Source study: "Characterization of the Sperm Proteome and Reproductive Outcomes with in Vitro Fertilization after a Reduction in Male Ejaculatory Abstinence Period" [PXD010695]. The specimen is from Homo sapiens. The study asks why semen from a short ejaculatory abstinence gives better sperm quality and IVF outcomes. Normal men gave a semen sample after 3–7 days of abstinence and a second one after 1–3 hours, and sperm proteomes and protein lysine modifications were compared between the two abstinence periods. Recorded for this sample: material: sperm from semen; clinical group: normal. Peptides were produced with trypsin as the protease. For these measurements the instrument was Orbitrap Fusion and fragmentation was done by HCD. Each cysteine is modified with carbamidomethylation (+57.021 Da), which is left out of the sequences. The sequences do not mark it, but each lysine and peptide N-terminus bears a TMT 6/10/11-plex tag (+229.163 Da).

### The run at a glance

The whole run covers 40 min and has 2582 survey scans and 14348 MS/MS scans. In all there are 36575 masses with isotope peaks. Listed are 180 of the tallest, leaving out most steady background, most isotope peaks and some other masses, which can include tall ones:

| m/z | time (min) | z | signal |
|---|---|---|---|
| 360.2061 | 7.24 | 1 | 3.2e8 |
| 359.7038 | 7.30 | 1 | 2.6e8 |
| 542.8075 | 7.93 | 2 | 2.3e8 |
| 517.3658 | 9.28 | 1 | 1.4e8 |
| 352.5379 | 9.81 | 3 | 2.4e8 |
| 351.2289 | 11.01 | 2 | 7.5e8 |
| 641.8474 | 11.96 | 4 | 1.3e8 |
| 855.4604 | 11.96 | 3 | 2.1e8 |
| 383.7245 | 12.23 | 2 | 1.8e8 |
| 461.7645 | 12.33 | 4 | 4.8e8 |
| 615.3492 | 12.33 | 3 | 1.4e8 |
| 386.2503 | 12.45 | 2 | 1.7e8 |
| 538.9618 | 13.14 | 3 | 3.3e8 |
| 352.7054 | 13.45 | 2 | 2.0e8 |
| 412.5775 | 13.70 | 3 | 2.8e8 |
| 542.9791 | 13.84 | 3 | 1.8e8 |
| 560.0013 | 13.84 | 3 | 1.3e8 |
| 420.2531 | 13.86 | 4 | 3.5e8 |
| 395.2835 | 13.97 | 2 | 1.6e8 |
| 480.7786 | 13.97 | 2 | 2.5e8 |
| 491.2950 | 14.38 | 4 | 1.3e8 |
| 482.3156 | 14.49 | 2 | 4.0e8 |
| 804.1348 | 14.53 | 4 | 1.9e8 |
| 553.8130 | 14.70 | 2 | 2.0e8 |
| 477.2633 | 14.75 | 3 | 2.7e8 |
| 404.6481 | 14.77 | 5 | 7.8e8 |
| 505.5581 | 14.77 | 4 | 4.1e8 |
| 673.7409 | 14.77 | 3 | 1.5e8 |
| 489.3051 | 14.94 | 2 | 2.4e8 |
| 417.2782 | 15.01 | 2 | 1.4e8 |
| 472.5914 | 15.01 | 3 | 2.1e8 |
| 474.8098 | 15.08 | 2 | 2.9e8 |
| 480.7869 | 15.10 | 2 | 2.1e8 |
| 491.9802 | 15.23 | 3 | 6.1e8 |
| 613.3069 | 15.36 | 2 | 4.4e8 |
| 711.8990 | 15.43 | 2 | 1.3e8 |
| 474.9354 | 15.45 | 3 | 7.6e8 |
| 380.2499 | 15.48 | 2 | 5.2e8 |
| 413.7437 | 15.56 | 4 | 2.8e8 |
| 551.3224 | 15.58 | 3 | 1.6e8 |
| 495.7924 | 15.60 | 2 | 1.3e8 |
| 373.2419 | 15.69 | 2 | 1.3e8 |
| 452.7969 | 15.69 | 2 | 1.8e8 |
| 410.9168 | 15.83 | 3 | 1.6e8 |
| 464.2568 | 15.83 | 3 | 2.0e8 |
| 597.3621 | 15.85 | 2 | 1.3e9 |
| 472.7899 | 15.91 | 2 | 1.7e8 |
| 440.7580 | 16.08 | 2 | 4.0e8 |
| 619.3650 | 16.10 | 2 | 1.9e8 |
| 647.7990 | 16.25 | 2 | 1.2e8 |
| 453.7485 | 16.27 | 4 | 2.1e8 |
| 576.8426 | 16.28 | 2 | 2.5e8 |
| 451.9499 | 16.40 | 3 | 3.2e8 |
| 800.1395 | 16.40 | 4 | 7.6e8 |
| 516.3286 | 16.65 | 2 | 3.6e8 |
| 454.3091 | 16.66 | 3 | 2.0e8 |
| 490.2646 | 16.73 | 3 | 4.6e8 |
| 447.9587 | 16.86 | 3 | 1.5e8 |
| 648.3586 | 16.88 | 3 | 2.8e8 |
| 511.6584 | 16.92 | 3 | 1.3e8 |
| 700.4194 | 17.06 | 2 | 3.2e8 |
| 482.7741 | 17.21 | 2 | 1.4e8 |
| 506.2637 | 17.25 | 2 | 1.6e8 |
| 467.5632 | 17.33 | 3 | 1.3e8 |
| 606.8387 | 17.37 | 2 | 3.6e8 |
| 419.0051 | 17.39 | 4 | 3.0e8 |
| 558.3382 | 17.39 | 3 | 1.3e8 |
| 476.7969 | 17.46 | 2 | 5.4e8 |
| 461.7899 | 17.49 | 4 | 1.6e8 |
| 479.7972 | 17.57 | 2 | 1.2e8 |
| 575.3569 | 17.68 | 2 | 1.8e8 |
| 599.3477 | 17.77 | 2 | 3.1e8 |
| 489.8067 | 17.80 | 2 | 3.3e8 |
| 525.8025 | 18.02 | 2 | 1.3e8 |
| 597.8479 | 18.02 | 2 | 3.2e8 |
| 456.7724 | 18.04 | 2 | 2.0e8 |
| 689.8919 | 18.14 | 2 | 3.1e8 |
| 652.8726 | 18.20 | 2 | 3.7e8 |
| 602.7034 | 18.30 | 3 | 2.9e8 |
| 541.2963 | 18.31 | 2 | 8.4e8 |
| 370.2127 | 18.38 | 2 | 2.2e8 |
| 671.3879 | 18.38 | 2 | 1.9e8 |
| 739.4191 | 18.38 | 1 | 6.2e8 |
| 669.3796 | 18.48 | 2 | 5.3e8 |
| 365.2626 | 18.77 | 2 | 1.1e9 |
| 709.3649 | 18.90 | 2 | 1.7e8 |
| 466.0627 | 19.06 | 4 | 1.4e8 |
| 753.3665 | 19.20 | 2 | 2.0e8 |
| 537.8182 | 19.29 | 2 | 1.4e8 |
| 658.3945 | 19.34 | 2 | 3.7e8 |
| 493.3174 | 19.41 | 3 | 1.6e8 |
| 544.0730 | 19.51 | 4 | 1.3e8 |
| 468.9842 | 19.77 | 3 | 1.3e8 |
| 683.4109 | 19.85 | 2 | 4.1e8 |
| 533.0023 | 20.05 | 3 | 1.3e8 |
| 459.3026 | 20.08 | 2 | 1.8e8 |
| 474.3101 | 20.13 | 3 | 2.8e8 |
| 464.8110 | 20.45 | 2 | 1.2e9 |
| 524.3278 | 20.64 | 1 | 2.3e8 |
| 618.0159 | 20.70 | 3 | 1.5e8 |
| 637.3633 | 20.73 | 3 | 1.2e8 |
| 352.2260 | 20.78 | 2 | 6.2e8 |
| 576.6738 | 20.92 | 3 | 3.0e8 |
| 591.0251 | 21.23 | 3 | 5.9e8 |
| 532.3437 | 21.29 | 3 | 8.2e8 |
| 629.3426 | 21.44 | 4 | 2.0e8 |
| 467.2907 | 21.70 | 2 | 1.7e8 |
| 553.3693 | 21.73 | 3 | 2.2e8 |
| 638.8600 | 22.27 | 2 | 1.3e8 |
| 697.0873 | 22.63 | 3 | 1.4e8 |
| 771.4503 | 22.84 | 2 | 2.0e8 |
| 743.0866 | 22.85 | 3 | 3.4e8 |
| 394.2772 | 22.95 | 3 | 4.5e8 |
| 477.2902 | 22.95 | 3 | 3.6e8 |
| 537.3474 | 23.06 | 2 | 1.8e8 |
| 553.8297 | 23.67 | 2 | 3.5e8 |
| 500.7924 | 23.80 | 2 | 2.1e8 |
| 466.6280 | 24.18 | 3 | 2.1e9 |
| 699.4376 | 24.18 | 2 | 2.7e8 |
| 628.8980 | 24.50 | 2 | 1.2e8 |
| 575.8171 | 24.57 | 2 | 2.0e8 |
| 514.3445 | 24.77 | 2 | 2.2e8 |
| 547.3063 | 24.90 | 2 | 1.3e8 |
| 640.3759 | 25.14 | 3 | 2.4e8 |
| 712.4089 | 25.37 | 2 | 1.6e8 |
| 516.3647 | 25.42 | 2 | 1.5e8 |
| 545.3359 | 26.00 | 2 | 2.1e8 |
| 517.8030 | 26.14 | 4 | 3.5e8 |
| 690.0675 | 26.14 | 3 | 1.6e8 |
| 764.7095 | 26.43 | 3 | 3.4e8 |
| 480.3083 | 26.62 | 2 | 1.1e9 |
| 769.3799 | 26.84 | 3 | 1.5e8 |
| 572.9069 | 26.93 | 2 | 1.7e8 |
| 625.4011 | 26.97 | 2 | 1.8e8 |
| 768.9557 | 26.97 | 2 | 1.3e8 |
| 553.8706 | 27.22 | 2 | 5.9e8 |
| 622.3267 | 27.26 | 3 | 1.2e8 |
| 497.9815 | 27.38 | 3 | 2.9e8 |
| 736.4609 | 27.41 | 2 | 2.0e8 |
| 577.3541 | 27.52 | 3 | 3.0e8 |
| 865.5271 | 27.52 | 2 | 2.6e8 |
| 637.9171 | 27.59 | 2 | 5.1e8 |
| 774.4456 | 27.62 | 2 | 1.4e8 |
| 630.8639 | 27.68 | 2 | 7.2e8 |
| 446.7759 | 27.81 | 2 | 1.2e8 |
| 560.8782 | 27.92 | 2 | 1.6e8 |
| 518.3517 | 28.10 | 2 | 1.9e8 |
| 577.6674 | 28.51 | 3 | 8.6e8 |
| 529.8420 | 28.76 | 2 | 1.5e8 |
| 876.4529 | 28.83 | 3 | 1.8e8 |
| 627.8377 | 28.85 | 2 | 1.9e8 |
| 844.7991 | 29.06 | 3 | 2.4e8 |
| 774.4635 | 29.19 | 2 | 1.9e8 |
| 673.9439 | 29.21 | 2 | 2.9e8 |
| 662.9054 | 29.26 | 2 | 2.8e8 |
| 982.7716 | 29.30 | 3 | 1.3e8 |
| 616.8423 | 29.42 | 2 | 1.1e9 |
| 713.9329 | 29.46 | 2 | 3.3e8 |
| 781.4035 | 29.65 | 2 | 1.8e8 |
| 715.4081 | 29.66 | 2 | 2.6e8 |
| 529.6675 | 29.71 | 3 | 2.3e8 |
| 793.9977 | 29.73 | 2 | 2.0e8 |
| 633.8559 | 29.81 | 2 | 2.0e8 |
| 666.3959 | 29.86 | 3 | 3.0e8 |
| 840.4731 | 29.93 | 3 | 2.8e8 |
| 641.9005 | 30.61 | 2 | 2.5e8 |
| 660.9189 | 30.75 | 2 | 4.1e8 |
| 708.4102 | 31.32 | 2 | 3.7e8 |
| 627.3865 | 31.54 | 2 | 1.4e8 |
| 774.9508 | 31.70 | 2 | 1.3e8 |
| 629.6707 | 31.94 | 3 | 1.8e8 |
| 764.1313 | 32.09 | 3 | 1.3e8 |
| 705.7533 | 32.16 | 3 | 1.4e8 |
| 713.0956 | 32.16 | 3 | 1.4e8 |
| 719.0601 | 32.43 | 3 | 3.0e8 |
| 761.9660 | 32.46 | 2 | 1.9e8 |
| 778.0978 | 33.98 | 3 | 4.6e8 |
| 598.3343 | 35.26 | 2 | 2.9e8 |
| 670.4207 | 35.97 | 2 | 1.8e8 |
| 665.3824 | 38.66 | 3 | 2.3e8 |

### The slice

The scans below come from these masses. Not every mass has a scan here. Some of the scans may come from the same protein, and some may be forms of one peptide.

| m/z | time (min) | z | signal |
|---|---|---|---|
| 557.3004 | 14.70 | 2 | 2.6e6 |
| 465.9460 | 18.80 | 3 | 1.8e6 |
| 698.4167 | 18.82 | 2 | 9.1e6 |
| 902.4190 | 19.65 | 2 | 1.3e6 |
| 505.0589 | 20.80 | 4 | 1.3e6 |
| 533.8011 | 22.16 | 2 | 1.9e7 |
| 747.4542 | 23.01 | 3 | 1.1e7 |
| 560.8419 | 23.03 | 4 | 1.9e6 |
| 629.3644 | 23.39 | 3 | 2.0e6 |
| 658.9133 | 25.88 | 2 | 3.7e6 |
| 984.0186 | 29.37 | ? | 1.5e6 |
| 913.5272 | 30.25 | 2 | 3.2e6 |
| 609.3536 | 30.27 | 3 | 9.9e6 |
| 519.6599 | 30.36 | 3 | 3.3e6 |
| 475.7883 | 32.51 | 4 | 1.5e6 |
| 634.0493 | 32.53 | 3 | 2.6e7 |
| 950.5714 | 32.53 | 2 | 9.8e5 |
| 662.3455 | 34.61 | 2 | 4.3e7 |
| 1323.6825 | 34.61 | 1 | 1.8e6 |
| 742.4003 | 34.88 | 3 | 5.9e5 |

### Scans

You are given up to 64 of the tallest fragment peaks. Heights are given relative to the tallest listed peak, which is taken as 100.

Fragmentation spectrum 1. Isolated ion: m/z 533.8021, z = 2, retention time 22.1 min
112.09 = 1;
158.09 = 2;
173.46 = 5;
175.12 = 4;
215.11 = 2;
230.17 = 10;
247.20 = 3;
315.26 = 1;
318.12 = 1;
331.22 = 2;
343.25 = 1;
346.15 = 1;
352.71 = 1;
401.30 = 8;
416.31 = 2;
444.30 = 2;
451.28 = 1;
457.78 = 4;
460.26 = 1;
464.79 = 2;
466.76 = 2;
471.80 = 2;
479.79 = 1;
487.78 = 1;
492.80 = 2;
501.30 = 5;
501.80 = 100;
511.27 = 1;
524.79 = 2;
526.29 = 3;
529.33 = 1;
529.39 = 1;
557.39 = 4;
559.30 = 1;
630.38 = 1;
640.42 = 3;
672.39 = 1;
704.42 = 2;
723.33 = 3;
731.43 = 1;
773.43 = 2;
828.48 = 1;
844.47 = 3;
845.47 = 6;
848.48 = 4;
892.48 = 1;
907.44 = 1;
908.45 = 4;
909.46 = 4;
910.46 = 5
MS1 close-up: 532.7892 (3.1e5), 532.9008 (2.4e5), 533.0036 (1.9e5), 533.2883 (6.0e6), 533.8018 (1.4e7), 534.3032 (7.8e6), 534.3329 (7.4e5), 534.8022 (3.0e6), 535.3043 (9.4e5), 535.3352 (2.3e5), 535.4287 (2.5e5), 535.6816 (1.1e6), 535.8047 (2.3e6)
Fragment ions: 112.09 = Imm-R-17; 158.09 = y1-17; 175.12 = y1; 215.11 = y2-17; 230.17 = intact tag; 331.22 = b1; 346.15 = y3-17; 416.31 = a2; 444.30 = b2; 501.80 = parent-64^2+; 524.79 = parent-18^2+; 529.39 = a3; 557.39 = b3; 559.30 = y5-64; 640.42 = b4-64; 672.39 = y6-64; 704.42 = b4; 828.48 = b6-64; 892.48 = b6
Proposed sequence: TILM(ox)MGR
Conf.: 90%

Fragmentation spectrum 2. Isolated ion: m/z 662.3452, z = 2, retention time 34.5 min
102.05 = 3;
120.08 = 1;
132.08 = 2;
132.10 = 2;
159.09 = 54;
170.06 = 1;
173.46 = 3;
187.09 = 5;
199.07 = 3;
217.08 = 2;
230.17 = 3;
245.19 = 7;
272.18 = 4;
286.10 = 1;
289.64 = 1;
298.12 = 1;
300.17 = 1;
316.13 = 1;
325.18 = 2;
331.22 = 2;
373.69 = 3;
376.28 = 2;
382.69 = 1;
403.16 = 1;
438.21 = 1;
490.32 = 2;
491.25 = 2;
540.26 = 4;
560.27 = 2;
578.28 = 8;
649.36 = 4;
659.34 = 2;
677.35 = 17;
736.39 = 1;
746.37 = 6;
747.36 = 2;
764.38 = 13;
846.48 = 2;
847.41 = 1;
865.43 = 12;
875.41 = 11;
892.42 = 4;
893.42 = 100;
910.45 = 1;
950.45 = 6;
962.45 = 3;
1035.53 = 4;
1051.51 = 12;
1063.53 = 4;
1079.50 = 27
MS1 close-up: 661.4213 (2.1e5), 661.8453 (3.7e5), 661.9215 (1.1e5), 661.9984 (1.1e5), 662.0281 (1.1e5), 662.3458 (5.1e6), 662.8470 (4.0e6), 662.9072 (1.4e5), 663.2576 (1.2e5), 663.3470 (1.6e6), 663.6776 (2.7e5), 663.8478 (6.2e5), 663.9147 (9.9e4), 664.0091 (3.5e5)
Fragment ions: 102.05 = Imm-E; 132.10 = y1; 159.09 = Imm-W; 199.07 = int(SE-18); 217.08 = int(SE); 230.17 = intact tag; 245.19 = y2; 272.18 = int(WI-28); 298.12 = int(EW-18); 300.17 = int(WI); 316.13 = int(EW); 331.22 = b1; 403.16 = int(SEW); 491.25 = b2; 560.27 = b3-18; 578.28 = b3; 649.36 = a4; 659.34 = b4-18; 677.35 = b4; 736.39 = a5; 746.37 = b5-18; 764.38 = b5; 865.43 = a6; 875.41 = b6-18; 893.42 = b6; 1051.51 = a7; 1079.50 = b7
Proposed sequence: TCSVSEWII
Conf.: 99%

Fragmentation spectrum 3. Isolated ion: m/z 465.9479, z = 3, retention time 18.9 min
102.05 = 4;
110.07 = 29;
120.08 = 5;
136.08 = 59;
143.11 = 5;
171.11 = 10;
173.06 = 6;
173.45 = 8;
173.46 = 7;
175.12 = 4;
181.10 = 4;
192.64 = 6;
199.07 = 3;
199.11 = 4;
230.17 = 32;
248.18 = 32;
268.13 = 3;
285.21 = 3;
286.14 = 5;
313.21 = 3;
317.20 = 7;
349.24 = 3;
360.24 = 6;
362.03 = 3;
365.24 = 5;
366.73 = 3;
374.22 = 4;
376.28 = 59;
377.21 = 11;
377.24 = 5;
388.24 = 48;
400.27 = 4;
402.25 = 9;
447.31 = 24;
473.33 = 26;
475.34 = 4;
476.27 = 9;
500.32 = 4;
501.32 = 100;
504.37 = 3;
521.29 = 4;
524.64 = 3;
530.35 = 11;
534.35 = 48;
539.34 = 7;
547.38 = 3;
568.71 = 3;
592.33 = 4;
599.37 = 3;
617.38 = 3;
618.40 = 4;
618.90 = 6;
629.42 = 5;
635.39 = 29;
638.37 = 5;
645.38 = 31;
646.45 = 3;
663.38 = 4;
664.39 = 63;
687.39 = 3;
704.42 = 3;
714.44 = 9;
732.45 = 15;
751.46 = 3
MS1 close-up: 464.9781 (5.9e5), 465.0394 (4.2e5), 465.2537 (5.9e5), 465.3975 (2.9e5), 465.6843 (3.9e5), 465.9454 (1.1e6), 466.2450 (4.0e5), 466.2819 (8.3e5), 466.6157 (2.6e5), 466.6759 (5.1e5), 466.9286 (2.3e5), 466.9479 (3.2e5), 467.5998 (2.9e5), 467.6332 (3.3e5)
Fragment ions: 136.08 = Imm-Y; 171.11 = int(PT-28); 181.10 = int(PT-18); 199.11 = int(PT); 230.17 = intact tag; 268.13 = int(PTS-18); 286.14 = int(PTS); 317.20 = b1; 360.24 = a2; 366.73 = y5^2+; 376.28 = y1; 388.24 = b2; 447.31 = y2; 473.33 = a3; 501.32 = b3; 534.35 = y3; 617.38 = y4-18; 635.39 = y4; 664.39 = b4; 714.44 = y5-18; 732.45 = y5
Proposed sequence: SAIYPTSAK
Conf.: 99%

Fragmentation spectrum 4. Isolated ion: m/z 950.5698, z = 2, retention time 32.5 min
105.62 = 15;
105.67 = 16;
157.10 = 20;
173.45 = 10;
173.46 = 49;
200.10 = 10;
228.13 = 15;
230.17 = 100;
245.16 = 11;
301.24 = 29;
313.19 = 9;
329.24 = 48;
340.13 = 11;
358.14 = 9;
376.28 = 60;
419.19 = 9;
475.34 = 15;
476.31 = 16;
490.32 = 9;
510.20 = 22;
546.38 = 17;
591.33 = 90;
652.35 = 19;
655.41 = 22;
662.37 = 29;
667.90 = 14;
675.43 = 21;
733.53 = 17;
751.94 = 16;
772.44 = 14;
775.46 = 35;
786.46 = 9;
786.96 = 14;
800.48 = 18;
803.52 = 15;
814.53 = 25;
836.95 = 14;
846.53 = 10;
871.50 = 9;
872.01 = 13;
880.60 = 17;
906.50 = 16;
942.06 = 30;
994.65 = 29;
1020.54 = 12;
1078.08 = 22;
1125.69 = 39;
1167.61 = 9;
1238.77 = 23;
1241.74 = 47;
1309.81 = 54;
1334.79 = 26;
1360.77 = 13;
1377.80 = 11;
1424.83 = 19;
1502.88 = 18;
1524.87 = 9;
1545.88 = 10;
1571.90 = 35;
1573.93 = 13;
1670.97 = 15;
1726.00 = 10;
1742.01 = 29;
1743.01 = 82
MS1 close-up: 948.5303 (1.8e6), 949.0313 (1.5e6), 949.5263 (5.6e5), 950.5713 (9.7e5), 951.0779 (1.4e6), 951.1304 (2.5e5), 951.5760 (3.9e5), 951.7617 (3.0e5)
Fragment ions: 230.17 = intact tag; 301.24 = a1; 329.24 = b1; 376.28 = y1; 476.31 = b2; 591.33 = b3; 655.41 = y7^2+; 662.37 = b4; 733.53 = y2; 775.46 = b5; 786.46 = y9^2+; 786.96 = y9^2+ isotope; 880.60 = y3; 906.50 = b6; 942.06 = parent-17^2+; 994.65 = y4; 1020.54 = b7; 1125.69 = y5; 1167.61 = b8; 1238.77 = y6; 1309.81 = y7; 1424.83 = y8; 1524.87 = b9; 1571.90 = y9
Proposed sequence: VFDAIMNFKK
Conf.: 99%

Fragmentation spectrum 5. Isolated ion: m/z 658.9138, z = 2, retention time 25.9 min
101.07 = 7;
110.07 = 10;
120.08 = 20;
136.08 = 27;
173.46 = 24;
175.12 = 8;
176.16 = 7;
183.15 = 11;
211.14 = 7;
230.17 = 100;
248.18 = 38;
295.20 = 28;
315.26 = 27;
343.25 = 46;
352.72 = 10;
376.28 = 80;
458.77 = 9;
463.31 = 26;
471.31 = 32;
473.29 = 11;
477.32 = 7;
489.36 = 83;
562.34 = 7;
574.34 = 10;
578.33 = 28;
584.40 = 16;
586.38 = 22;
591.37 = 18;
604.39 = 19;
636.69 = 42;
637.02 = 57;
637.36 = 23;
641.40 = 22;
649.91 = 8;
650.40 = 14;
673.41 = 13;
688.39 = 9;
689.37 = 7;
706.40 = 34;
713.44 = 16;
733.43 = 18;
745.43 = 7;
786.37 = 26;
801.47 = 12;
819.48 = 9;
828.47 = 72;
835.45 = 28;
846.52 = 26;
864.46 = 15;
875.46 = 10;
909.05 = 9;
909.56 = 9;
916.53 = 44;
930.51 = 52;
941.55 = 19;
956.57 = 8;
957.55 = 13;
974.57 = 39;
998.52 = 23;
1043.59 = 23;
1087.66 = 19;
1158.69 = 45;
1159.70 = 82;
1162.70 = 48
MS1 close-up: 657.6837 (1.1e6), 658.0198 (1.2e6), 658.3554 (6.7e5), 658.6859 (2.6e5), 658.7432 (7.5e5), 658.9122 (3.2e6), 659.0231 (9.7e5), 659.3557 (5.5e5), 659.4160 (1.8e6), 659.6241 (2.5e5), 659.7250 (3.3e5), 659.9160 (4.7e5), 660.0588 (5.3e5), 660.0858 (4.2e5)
Fragment ions: 101.07 = Imm-Q; 230.17 = intact tag; 315.26 = a1; 343.25 = b1; 376.28 = y1; 471.31 = b2; 489.36 = y2; 584.40 = b3; 586.38 = y3-18; 604.39 = y3; 649.91 = parent-18^2+; 650.40 = parent-17^2+; 713.44 = b4; 733.43 = y4; 828.47 = b5; 846.52 = y5; 941.55 = b6; 956.57 = y6-18; 957.55 = y6-17; 974.57 = y6
Proposed sequence: IQLEDIK
Conf.: 99%

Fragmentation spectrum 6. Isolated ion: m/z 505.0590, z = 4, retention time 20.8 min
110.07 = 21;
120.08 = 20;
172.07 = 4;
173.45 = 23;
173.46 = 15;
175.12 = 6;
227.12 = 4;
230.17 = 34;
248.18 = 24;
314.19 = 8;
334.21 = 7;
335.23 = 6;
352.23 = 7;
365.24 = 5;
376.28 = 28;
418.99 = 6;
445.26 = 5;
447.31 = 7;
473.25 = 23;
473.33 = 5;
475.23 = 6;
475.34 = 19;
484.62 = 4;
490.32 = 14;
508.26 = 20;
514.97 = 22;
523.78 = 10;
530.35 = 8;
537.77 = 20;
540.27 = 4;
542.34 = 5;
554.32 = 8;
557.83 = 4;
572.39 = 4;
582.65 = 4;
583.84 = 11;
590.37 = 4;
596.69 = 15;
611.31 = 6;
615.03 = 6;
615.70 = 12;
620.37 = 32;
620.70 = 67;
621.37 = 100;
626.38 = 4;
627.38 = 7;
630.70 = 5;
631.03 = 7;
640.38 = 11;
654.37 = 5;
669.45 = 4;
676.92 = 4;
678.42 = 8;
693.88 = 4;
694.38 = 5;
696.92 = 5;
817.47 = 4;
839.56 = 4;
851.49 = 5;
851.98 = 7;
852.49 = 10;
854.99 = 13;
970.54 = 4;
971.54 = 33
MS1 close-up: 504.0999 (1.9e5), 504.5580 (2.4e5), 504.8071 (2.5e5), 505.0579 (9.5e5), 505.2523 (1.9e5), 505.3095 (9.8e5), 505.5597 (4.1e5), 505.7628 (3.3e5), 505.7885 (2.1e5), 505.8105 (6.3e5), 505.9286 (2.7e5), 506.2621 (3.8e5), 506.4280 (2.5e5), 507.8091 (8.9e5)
Fragment ions: -
Proposed sequence: unidentified

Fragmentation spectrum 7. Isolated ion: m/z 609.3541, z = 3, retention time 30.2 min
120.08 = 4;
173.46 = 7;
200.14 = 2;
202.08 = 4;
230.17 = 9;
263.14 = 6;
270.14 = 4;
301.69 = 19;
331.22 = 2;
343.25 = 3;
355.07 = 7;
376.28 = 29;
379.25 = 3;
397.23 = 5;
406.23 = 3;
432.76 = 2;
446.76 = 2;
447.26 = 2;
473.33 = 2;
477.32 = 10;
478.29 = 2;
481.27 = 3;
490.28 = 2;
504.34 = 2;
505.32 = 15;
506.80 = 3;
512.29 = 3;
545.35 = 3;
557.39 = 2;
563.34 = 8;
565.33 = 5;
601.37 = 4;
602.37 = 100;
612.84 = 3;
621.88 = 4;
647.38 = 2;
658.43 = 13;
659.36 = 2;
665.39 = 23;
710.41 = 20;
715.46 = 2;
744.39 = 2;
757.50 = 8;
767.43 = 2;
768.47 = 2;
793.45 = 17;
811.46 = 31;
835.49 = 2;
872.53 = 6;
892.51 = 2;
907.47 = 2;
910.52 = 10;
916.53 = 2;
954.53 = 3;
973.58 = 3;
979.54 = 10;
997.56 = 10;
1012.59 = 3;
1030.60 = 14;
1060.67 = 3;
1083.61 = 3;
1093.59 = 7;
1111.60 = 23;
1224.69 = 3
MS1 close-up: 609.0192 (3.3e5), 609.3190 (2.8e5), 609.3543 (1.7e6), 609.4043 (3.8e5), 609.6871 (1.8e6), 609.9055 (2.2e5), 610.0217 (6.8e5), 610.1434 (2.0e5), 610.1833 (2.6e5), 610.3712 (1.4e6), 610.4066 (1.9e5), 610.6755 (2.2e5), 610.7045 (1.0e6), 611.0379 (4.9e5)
Fragment ions: 120.08 = Imm-F; 202.08 = int(SN); 230.17 = intact tag; 301.69 = y3^2+; 343.25 = b1; 376.28 = y1; 505.32 = y2; 563.34 = b3; 602.37 = y3; 710.41 = b4; 715.46 = y4; 793.45 = b5-18; 811.46 = b5; 892.51 = b6-18; 910.52 = b6; 916.53 = y6; 979.54 = b7-18; 997.56 = b7; 1083.61 = a8; 1093.59 = b8-18; 1111.60 = b8; 1224.69 = b9
Proposed sequence: LYGFTVSNIPEK
Conf.: 99%

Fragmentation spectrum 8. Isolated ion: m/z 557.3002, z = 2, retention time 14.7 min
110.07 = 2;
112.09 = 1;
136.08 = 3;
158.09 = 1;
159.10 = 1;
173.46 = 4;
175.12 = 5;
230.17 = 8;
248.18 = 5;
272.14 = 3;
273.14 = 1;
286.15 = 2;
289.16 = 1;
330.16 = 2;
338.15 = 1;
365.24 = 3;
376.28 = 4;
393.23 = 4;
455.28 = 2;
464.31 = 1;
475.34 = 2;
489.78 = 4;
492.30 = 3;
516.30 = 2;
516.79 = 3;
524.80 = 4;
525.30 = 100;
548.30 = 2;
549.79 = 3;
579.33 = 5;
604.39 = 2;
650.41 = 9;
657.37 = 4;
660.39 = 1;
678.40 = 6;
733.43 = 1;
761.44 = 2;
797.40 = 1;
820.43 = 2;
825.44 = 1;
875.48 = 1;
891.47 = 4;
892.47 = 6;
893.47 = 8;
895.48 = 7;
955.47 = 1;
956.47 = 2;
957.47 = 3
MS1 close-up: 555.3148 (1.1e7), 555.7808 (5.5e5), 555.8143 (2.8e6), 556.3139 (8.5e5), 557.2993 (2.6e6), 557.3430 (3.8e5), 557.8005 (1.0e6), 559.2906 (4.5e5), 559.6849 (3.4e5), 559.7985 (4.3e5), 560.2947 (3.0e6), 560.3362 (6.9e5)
Fragment ions: 112.09 = Imm-R-17; 136.08 = Imm-Y; 158.09 = y1-17; 175.12 = y1; 230.17 = intact tag; 272.14 = y2-17; 289.16 = y2; 365.24 = a1; 393.23 = b1; 464.31 = a2; 492.30 = b2; 525.30 = parent-64^2+; 548.30 = parent-18^2+; 579.33 = b3; 650.41 = a4; 657.37 = y6-64; 660.39 = b4-18; 678.40 = b4; 761.44 = b5-64; 825.44 = b5; 875.48 = b6-64
Proposed sequence: YVSVM(ox)NR
Conf.: 99%

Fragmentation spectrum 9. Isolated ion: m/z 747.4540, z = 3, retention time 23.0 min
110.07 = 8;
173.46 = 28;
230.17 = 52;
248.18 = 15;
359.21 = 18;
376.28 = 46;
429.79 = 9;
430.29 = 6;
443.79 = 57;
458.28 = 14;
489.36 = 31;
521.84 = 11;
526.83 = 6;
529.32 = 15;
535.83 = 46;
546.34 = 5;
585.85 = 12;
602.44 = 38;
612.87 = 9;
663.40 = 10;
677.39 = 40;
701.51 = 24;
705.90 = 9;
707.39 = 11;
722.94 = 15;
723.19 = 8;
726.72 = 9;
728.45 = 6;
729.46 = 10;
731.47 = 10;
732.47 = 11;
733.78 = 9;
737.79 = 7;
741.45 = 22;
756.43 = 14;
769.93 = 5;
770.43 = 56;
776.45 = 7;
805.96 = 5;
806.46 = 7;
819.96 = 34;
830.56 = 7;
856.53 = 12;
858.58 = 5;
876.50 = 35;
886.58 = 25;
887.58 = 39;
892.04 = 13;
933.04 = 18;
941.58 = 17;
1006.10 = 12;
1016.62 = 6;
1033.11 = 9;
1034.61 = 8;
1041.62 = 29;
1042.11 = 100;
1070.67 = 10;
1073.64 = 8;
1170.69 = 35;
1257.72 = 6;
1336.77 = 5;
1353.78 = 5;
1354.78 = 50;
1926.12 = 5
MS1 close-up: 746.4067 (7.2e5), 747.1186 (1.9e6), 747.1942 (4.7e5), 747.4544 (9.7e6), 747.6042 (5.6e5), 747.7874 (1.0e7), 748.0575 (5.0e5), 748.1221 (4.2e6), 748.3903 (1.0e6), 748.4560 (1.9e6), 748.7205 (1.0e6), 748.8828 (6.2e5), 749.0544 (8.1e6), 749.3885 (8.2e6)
Fragment ions: 230.17 = intact tag; 359.21 = b1; 376.28 = y1; 430.29 = a2; 443.79 = b4^2+; 458.28 = b2; 489.36 = y2; 526.83 = b6-18^2+; 529.32 = b3; 535.83 = b6^2+; 585.85 = y9^2+; 602.44 = y3; 612.87 = b8^2+; 677.39 = b9^2+; 701.51 = y4; 705.90 = b10^2+; 741.45 = parent-18^3+; 770.43 = b11^2+; 819.96 = b12^2+; 830.56 = y5; 856.53 = y12^2+; 858.58 = a4; 876.50 = b13^2+; 886.58 = b4; 887.58 = y6; 892.04 = y13^2+; 933.04 = b14^2+; 941.58 = y14^2+; 1016.62 = y7; 1070.67 = b6; 1073.64 = y8; 1170.69 = y9; 1257.72 = y10; 1353.78 = b9; 1354.78 = y11
Proposed sequence: EVAKPSPGEGEVLLK
Conf.: 99%

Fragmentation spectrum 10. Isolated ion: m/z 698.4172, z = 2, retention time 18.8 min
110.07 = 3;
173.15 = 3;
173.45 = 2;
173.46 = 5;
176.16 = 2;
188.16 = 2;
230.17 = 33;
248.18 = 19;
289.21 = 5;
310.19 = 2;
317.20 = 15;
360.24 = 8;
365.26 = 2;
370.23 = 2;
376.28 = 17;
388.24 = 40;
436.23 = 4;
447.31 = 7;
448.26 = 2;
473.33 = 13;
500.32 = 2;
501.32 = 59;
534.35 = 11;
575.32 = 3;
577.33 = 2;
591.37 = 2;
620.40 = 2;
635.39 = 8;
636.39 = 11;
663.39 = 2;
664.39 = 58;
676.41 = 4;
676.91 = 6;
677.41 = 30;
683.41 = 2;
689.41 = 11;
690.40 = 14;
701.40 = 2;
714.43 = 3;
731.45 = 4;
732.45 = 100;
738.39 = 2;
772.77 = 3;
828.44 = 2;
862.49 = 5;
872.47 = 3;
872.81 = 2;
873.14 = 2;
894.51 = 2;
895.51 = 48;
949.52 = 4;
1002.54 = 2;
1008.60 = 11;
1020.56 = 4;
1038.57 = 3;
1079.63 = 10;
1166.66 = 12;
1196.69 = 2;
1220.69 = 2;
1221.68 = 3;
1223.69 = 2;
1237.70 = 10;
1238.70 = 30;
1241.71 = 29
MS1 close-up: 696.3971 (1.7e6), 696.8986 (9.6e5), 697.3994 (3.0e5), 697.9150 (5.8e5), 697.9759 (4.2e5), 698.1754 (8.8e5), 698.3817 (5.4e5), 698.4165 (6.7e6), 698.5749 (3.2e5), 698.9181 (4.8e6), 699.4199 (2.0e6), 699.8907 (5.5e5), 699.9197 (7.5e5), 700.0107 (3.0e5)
The same neutral mass as scan 3, in a different charge state and at about the same time. Recurring here: that scan's b2, b3, b4, y1, y2, y3, y4 and y5.
Fragment ions: 230.17 = intact tag; 289.21 = a1; 317.20 = b1; 360.24 = a2; 370.23 = b2-18; 376.28 = y1; 388.24 = b2; 447.31 = y2; 448.26 = y6^2+; 473.33 = a3; 501.32 = b3; 534.35 = y3; 635.39 = y4; 636.39 = a4; 664.39 = b4; 689.41 = parent-18^2+; 714.43 = y5-18; 732.45 = y5; 862.49 = b6; 895.51 = y6; 949.52 = b7; 1002.54 = b8-18; 1008.60 = y7; 1020.56 = b8; 1079.63 = y8
Proposed sequence: SAIYPTSAK
Conf.: 99%

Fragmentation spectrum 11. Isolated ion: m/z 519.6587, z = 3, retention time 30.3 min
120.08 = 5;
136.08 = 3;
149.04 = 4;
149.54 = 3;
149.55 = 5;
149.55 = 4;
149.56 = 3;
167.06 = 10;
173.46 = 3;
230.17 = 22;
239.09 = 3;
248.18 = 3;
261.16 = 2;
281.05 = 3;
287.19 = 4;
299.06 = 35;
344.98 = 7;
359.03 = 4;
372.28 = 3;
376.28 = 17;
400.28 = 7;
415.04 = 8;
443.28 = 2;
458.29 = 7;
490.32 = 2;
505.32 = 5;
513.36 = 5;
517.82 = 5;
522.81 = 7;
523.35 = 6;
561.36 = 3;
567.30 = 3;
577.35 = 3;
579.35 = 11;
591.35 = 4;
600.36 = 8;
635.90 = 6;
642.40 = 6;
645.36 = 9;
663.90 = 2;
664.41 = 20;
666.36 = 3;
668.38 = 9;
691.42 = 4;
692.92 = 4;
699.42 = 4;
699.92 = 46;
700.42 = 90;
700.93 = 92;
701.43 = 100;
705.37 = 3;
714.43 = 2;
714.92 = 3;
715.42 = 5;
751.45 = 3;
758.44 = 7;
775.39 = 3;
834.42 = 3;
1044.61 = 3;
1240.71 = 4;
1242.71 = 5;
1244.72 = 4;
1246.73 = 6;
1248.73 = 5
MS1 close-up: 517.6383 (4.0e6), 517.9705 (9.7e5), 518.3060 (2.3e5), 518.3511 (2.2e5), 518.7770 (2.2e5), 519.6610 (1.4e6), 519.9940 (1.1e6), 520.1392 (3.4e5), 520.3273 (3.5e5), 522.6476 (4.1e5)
Fragment ions: -
Proposed sequence: none found

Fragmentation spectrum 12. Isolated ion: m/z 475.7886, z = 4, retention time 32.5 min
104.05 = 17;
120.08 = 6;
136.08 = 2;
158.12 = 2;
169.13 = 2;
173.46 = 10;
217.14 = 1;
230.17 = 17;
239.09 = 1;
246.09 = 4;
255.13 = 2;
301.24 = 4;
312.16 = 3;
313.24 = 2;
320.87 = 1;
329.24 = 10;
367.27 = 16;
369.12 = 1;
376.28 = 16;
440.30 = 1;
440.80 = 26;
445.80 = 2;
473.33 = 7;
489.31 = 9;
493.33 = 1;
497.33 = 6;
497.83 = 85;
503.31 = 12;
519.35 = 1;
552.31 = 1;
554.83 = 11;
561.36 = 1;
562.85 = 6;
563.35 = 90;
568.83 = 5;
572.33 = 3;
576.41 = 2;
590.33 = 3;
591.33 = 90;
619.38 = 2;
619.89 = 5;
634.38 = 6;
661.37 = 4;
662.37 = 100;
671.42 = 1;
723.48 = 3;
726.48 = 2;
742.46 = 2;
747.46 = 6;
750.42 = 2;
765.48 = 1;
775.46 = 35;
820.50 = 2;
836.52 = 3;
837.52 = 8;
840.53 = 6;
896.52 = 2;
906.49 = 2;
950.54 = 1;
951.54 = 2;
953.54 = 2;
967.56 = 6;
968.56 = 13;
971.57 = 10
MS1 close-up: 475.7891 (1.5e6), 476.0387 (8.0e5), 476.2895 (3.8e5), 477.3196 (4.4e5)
The same neutral mass as scan 4, in a different charge state and at about the same time. The peaks in common include scan 4's b1, b3, b4, b5, b6 and y1.
Fragment ions: 104.05 = Imm-M; 120.08 = Imm-F; 230.17 = intact tag; 246.09 = int(MN); 301.24 = a1; 329.24 = b1; 367.27 = y2^2+; 376.28 = y1; 440.80 = y3^2+; 489.31 = y4-17^2+; 497.83 = y4^2+; 554.83 = y5-17^2+; 563.35 = y5^2+; 591.33 = b3; 619.38 = int(NFK); 619.89 = y6^2+; 634.38 = a4; 662.37 = b4; 747.46 = a5; 750.42 = int(MNFK); 775.46 = b5; 906.49 = b6
Proposed sequence: VFDAIMNFKK
Conf.: 99%

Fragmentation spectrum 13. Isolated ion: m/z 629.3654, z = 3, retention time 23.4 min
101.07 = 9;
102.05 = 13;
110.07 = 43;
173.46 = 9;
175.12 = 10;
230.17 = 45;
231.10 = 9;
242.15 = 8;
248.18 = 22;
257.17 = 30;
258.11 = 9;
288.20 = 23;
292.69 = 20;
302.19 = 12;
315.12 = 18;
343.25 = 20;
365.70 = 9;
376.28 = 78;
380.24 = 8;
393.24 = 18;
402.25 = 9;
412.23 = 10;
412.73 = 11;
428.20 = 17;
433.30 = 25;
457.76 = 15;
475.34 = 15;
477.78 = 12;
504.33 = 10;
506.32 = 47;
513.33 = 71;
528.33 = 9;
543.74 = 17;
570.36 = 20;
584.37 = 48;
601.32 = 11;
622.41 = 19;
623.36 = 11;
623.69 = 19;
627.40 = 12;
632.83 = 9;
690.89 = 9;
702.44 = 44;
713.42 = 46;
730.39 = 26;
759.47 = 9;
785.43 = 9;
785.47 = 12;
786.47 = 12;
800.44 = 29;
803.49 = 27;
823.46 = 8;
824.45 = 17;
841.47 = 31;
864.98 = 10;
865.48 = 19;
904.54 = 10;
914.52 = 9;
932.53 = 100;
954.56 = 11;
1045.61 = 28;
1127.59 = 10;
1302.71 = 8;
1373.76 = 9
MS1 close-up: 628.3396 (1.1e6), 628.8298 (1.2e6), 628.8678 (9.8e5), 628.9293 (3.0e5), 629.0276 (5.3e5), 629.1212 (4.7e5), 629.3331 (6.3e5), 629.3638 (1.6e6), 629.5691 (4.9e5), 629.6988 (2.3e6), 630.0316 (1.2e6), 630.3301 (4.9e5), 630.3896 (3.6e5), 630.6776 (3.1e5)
Fragment ions: 101.07 = Imm-Q; 102.05 = Imm-E; 110.07 = Imm-H; 230.17 = intact tag; 231.10 = int(TE); 242.15 = int(IQ); 257.17 = y2^2+; 258.11 = int(QE); 292.69 = y3^2+; 343.25 = b1; 376.28 = y1; 412.23 = y5-18^2+; 412.73 = y5-17^2+; 477.78 = y6^2+; 506.32 = b2; 513.33 = y2; 584.37 = y3; 623.36 = parent-18^3+; 623.69 = parent-17^3+; 690.89 = y10^2+; 702.44 = b4; 713.42 = y4; 785.47 = b5-18; 803.49 = b5; 823.46 = y5-18; 824.45 = y5-17; 841.47 = y5; 904.54 = a6; 914.52 = b6-18; 932.53 = b6; 954.56 = y6; 1045.61 = b7; 1302.71 = b9; 1373.76 = b10
Proposed sequence: IYPVTEIQEAHK
Conf.: 99%

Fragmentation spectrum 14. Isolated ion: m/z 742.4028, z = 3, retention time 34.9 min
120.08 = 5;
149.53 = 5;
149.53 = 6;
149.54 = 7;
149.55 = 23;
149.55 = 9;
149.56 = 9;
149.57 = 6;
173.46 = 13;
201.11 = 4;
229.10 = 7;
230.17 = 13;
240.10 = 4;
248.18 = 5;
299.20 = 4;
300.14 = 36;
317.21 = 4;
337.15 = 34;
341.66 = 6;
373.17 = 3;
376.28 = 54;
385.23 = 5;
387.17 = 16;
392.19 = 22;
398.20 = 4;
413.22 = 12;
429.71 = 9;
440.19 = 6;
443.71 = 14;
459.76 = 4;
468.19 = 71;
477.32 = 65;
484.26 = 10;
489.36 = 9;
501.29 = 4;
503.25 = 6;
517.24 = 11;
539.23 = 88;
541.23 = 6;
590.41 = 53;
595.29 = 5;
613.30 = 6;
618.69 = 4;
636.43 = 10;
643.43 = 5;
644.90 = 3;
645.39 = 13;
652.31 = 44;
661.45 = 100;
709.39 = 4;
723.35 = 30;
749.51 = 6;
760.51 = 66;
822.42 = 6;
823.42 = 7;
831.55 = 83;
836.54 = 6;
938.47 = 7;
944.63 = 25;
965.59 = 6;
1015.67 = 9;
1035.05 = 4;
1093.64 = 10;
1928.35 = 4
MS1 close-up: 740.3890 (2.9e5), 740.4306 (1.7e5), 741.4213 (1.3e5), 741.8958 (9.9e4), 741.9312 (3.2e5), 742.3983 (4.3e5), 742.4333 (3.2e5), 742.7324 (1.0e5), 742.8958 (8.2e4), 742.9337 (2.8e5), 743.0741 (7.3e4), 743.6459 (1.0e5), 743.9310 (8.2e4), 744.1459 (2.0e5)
Fragment ions: 120.08 = Imm-F; 230.17 = intact tag; 376.28 = y1; 387.17 = b4^2+; 443.71 = b5^2+; 489.36 = y2; 517.24 = b6^2+; 595.29 = b8^2+; 613.30 = b3; 636.43 = y3; 749.51 = y4; 836.54 = y5; 965.59 = y6; 1093.64 = y8
Proposed sequence: DMHCIFVGAESLFLK
Conf.: 90%

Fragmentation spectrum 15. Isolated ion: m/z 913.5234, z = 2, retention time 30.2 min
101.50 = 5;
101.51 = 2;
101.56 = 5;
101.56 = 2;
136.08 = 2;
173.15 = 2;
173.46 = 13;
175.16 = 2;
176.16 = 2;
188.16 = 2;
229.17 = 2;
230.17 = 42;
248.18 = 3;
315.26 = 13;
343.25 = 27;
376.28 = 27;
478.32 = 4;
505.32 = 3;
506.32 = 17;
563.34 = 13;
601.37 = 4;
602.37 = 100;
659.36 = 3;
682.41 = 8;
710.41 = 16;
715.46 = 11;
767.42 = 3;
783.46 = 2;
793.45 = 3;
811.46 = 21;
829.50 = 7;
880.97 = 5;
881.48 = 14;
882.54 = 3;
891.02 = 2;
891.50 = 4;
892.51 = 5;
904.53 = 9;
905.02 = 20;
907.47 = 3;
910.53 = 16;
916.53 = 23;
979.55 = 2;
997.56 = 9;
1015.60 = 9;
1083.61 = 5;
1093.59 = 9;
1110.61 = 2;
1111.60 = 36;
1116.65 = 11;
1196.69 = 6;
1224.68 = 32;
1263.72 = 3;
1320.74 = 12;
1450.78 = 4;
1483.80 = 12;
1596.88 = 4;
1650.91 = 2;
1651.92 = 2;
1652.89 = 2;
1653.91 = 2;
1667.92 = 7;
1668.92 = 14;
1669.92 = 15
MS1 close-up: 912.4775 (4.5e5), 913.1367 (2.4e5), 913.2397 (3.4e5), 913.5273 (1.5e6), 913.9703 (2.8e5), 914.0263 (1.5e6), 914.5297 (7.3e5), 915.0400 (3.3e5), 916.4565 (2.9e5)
The same neutral mass as scan 7, in a different charge state and at about the same time. Shared peaks include that scan's b7, b8, b9, y1, y2, y3, y4 and y6.
Fragment ions: 136.08 = Imm-Y; 230.17 = intact tag; 315.26 = a1; 343.25 = b1; 376.28 = y1; 478.32 = a2; 505.32 = y2; 506.32 = b2; 563.34 = b3; 602.37 = y3; 682.41 = a4; 710.41 = b4; 715.46 = y4; 783.46 = a5; 793.45 = b5-18; 811.46 = b5; 829.50 = y5; 892.51 = b6-18; 910.53 = b6; 916.53 = y6; 979.55 = b7-18; 997.56 = b7; 1015.60 = y7; 1083.61 = a8; 1093.59 = b8-18; 1111.60 = b8; 1116.65 = y8; 1196.69 = a9; 1224.68 = b9; 1263.72 = y9; 1320.74 = y10; 1450.78 = b11; 1483.80 = y11
Proposed sequence: LYGFTVSNIPEK
Conf.: 99%

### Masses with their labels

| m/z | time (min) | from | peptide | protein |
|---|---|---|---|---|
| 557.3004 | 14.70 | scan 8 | YVSVM(ox)NR | SPATC1 |
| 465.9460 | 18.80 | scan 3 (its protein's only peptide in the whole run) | SAIYPTSAK | MSRA (rests on one peptide) |
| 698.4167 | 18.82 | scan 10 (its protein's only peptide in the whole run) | SAIYPTSAK | MSRA (rests on one peptide) |
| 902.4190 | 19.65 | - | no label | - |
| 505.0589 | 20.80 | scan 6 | no label | - |
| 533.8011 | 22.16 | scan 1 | TILM(ox)MGR | EEF2 |
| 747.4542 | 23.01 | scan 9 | EVAKPSPGEGEVLLK | TP53I3 |
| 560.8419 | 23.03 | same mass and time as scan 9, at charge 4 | EVAKPSPGEGEVLLK | TP53I3 |
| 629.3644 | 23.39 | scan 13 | IYPVTEIQEAHK | TP53I3 |
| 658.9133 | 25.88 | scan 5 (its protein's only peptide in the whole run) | IQLEDIK | VPS11 (rests on one peptide) |
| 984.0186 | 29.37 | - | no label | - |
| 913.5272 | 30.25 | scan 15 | LYGFTVSNIPEK | SPATC1 |
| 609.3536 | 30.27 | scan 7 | LYGFTVSNIPEK | SPATC1 |
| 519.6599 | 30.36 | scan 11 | no label | - |
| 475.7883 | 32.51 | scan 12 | VFDAIMNFKK | EEF2 |
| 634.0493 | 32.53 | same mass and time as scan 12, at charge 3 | VFDAIMNFKK | EEF2 |
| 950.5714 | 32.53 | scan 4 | VFDAIMNFKK | EEF2 |
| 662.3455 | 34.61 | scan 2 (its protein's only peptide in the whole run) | TCSVSEWII | MSMB (rests on one peptide) |
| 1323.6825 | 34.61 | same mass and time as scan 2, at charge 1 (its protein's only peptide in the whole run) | TCSVSEWII | MSMB (rests on one peptide) |
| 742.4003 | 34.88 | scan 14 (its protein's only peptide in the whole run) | DMHCIFVGAESLFLK | N4BP1 (rests on one peptide) |

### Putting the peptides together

- Scans 1, 4 and 12: 2 peptides of Elongation factor 2 (EEF2, P13639). These scans cover residues 300-309 and 450-456 of its 858 residues.
- Scans 7, 8 and 15: 2 peptides of Speriolin (SPATC1, Q76KD6). These scans cover residues 468-479 and 504-510 of its 591 residues.
- Scans 9 and 13: 2 peptides of Quinone oxidoreductase PIG3 (TP53I3, Q53FA7). These scans cover residues 19-33 and 304-315 of its 332 residues.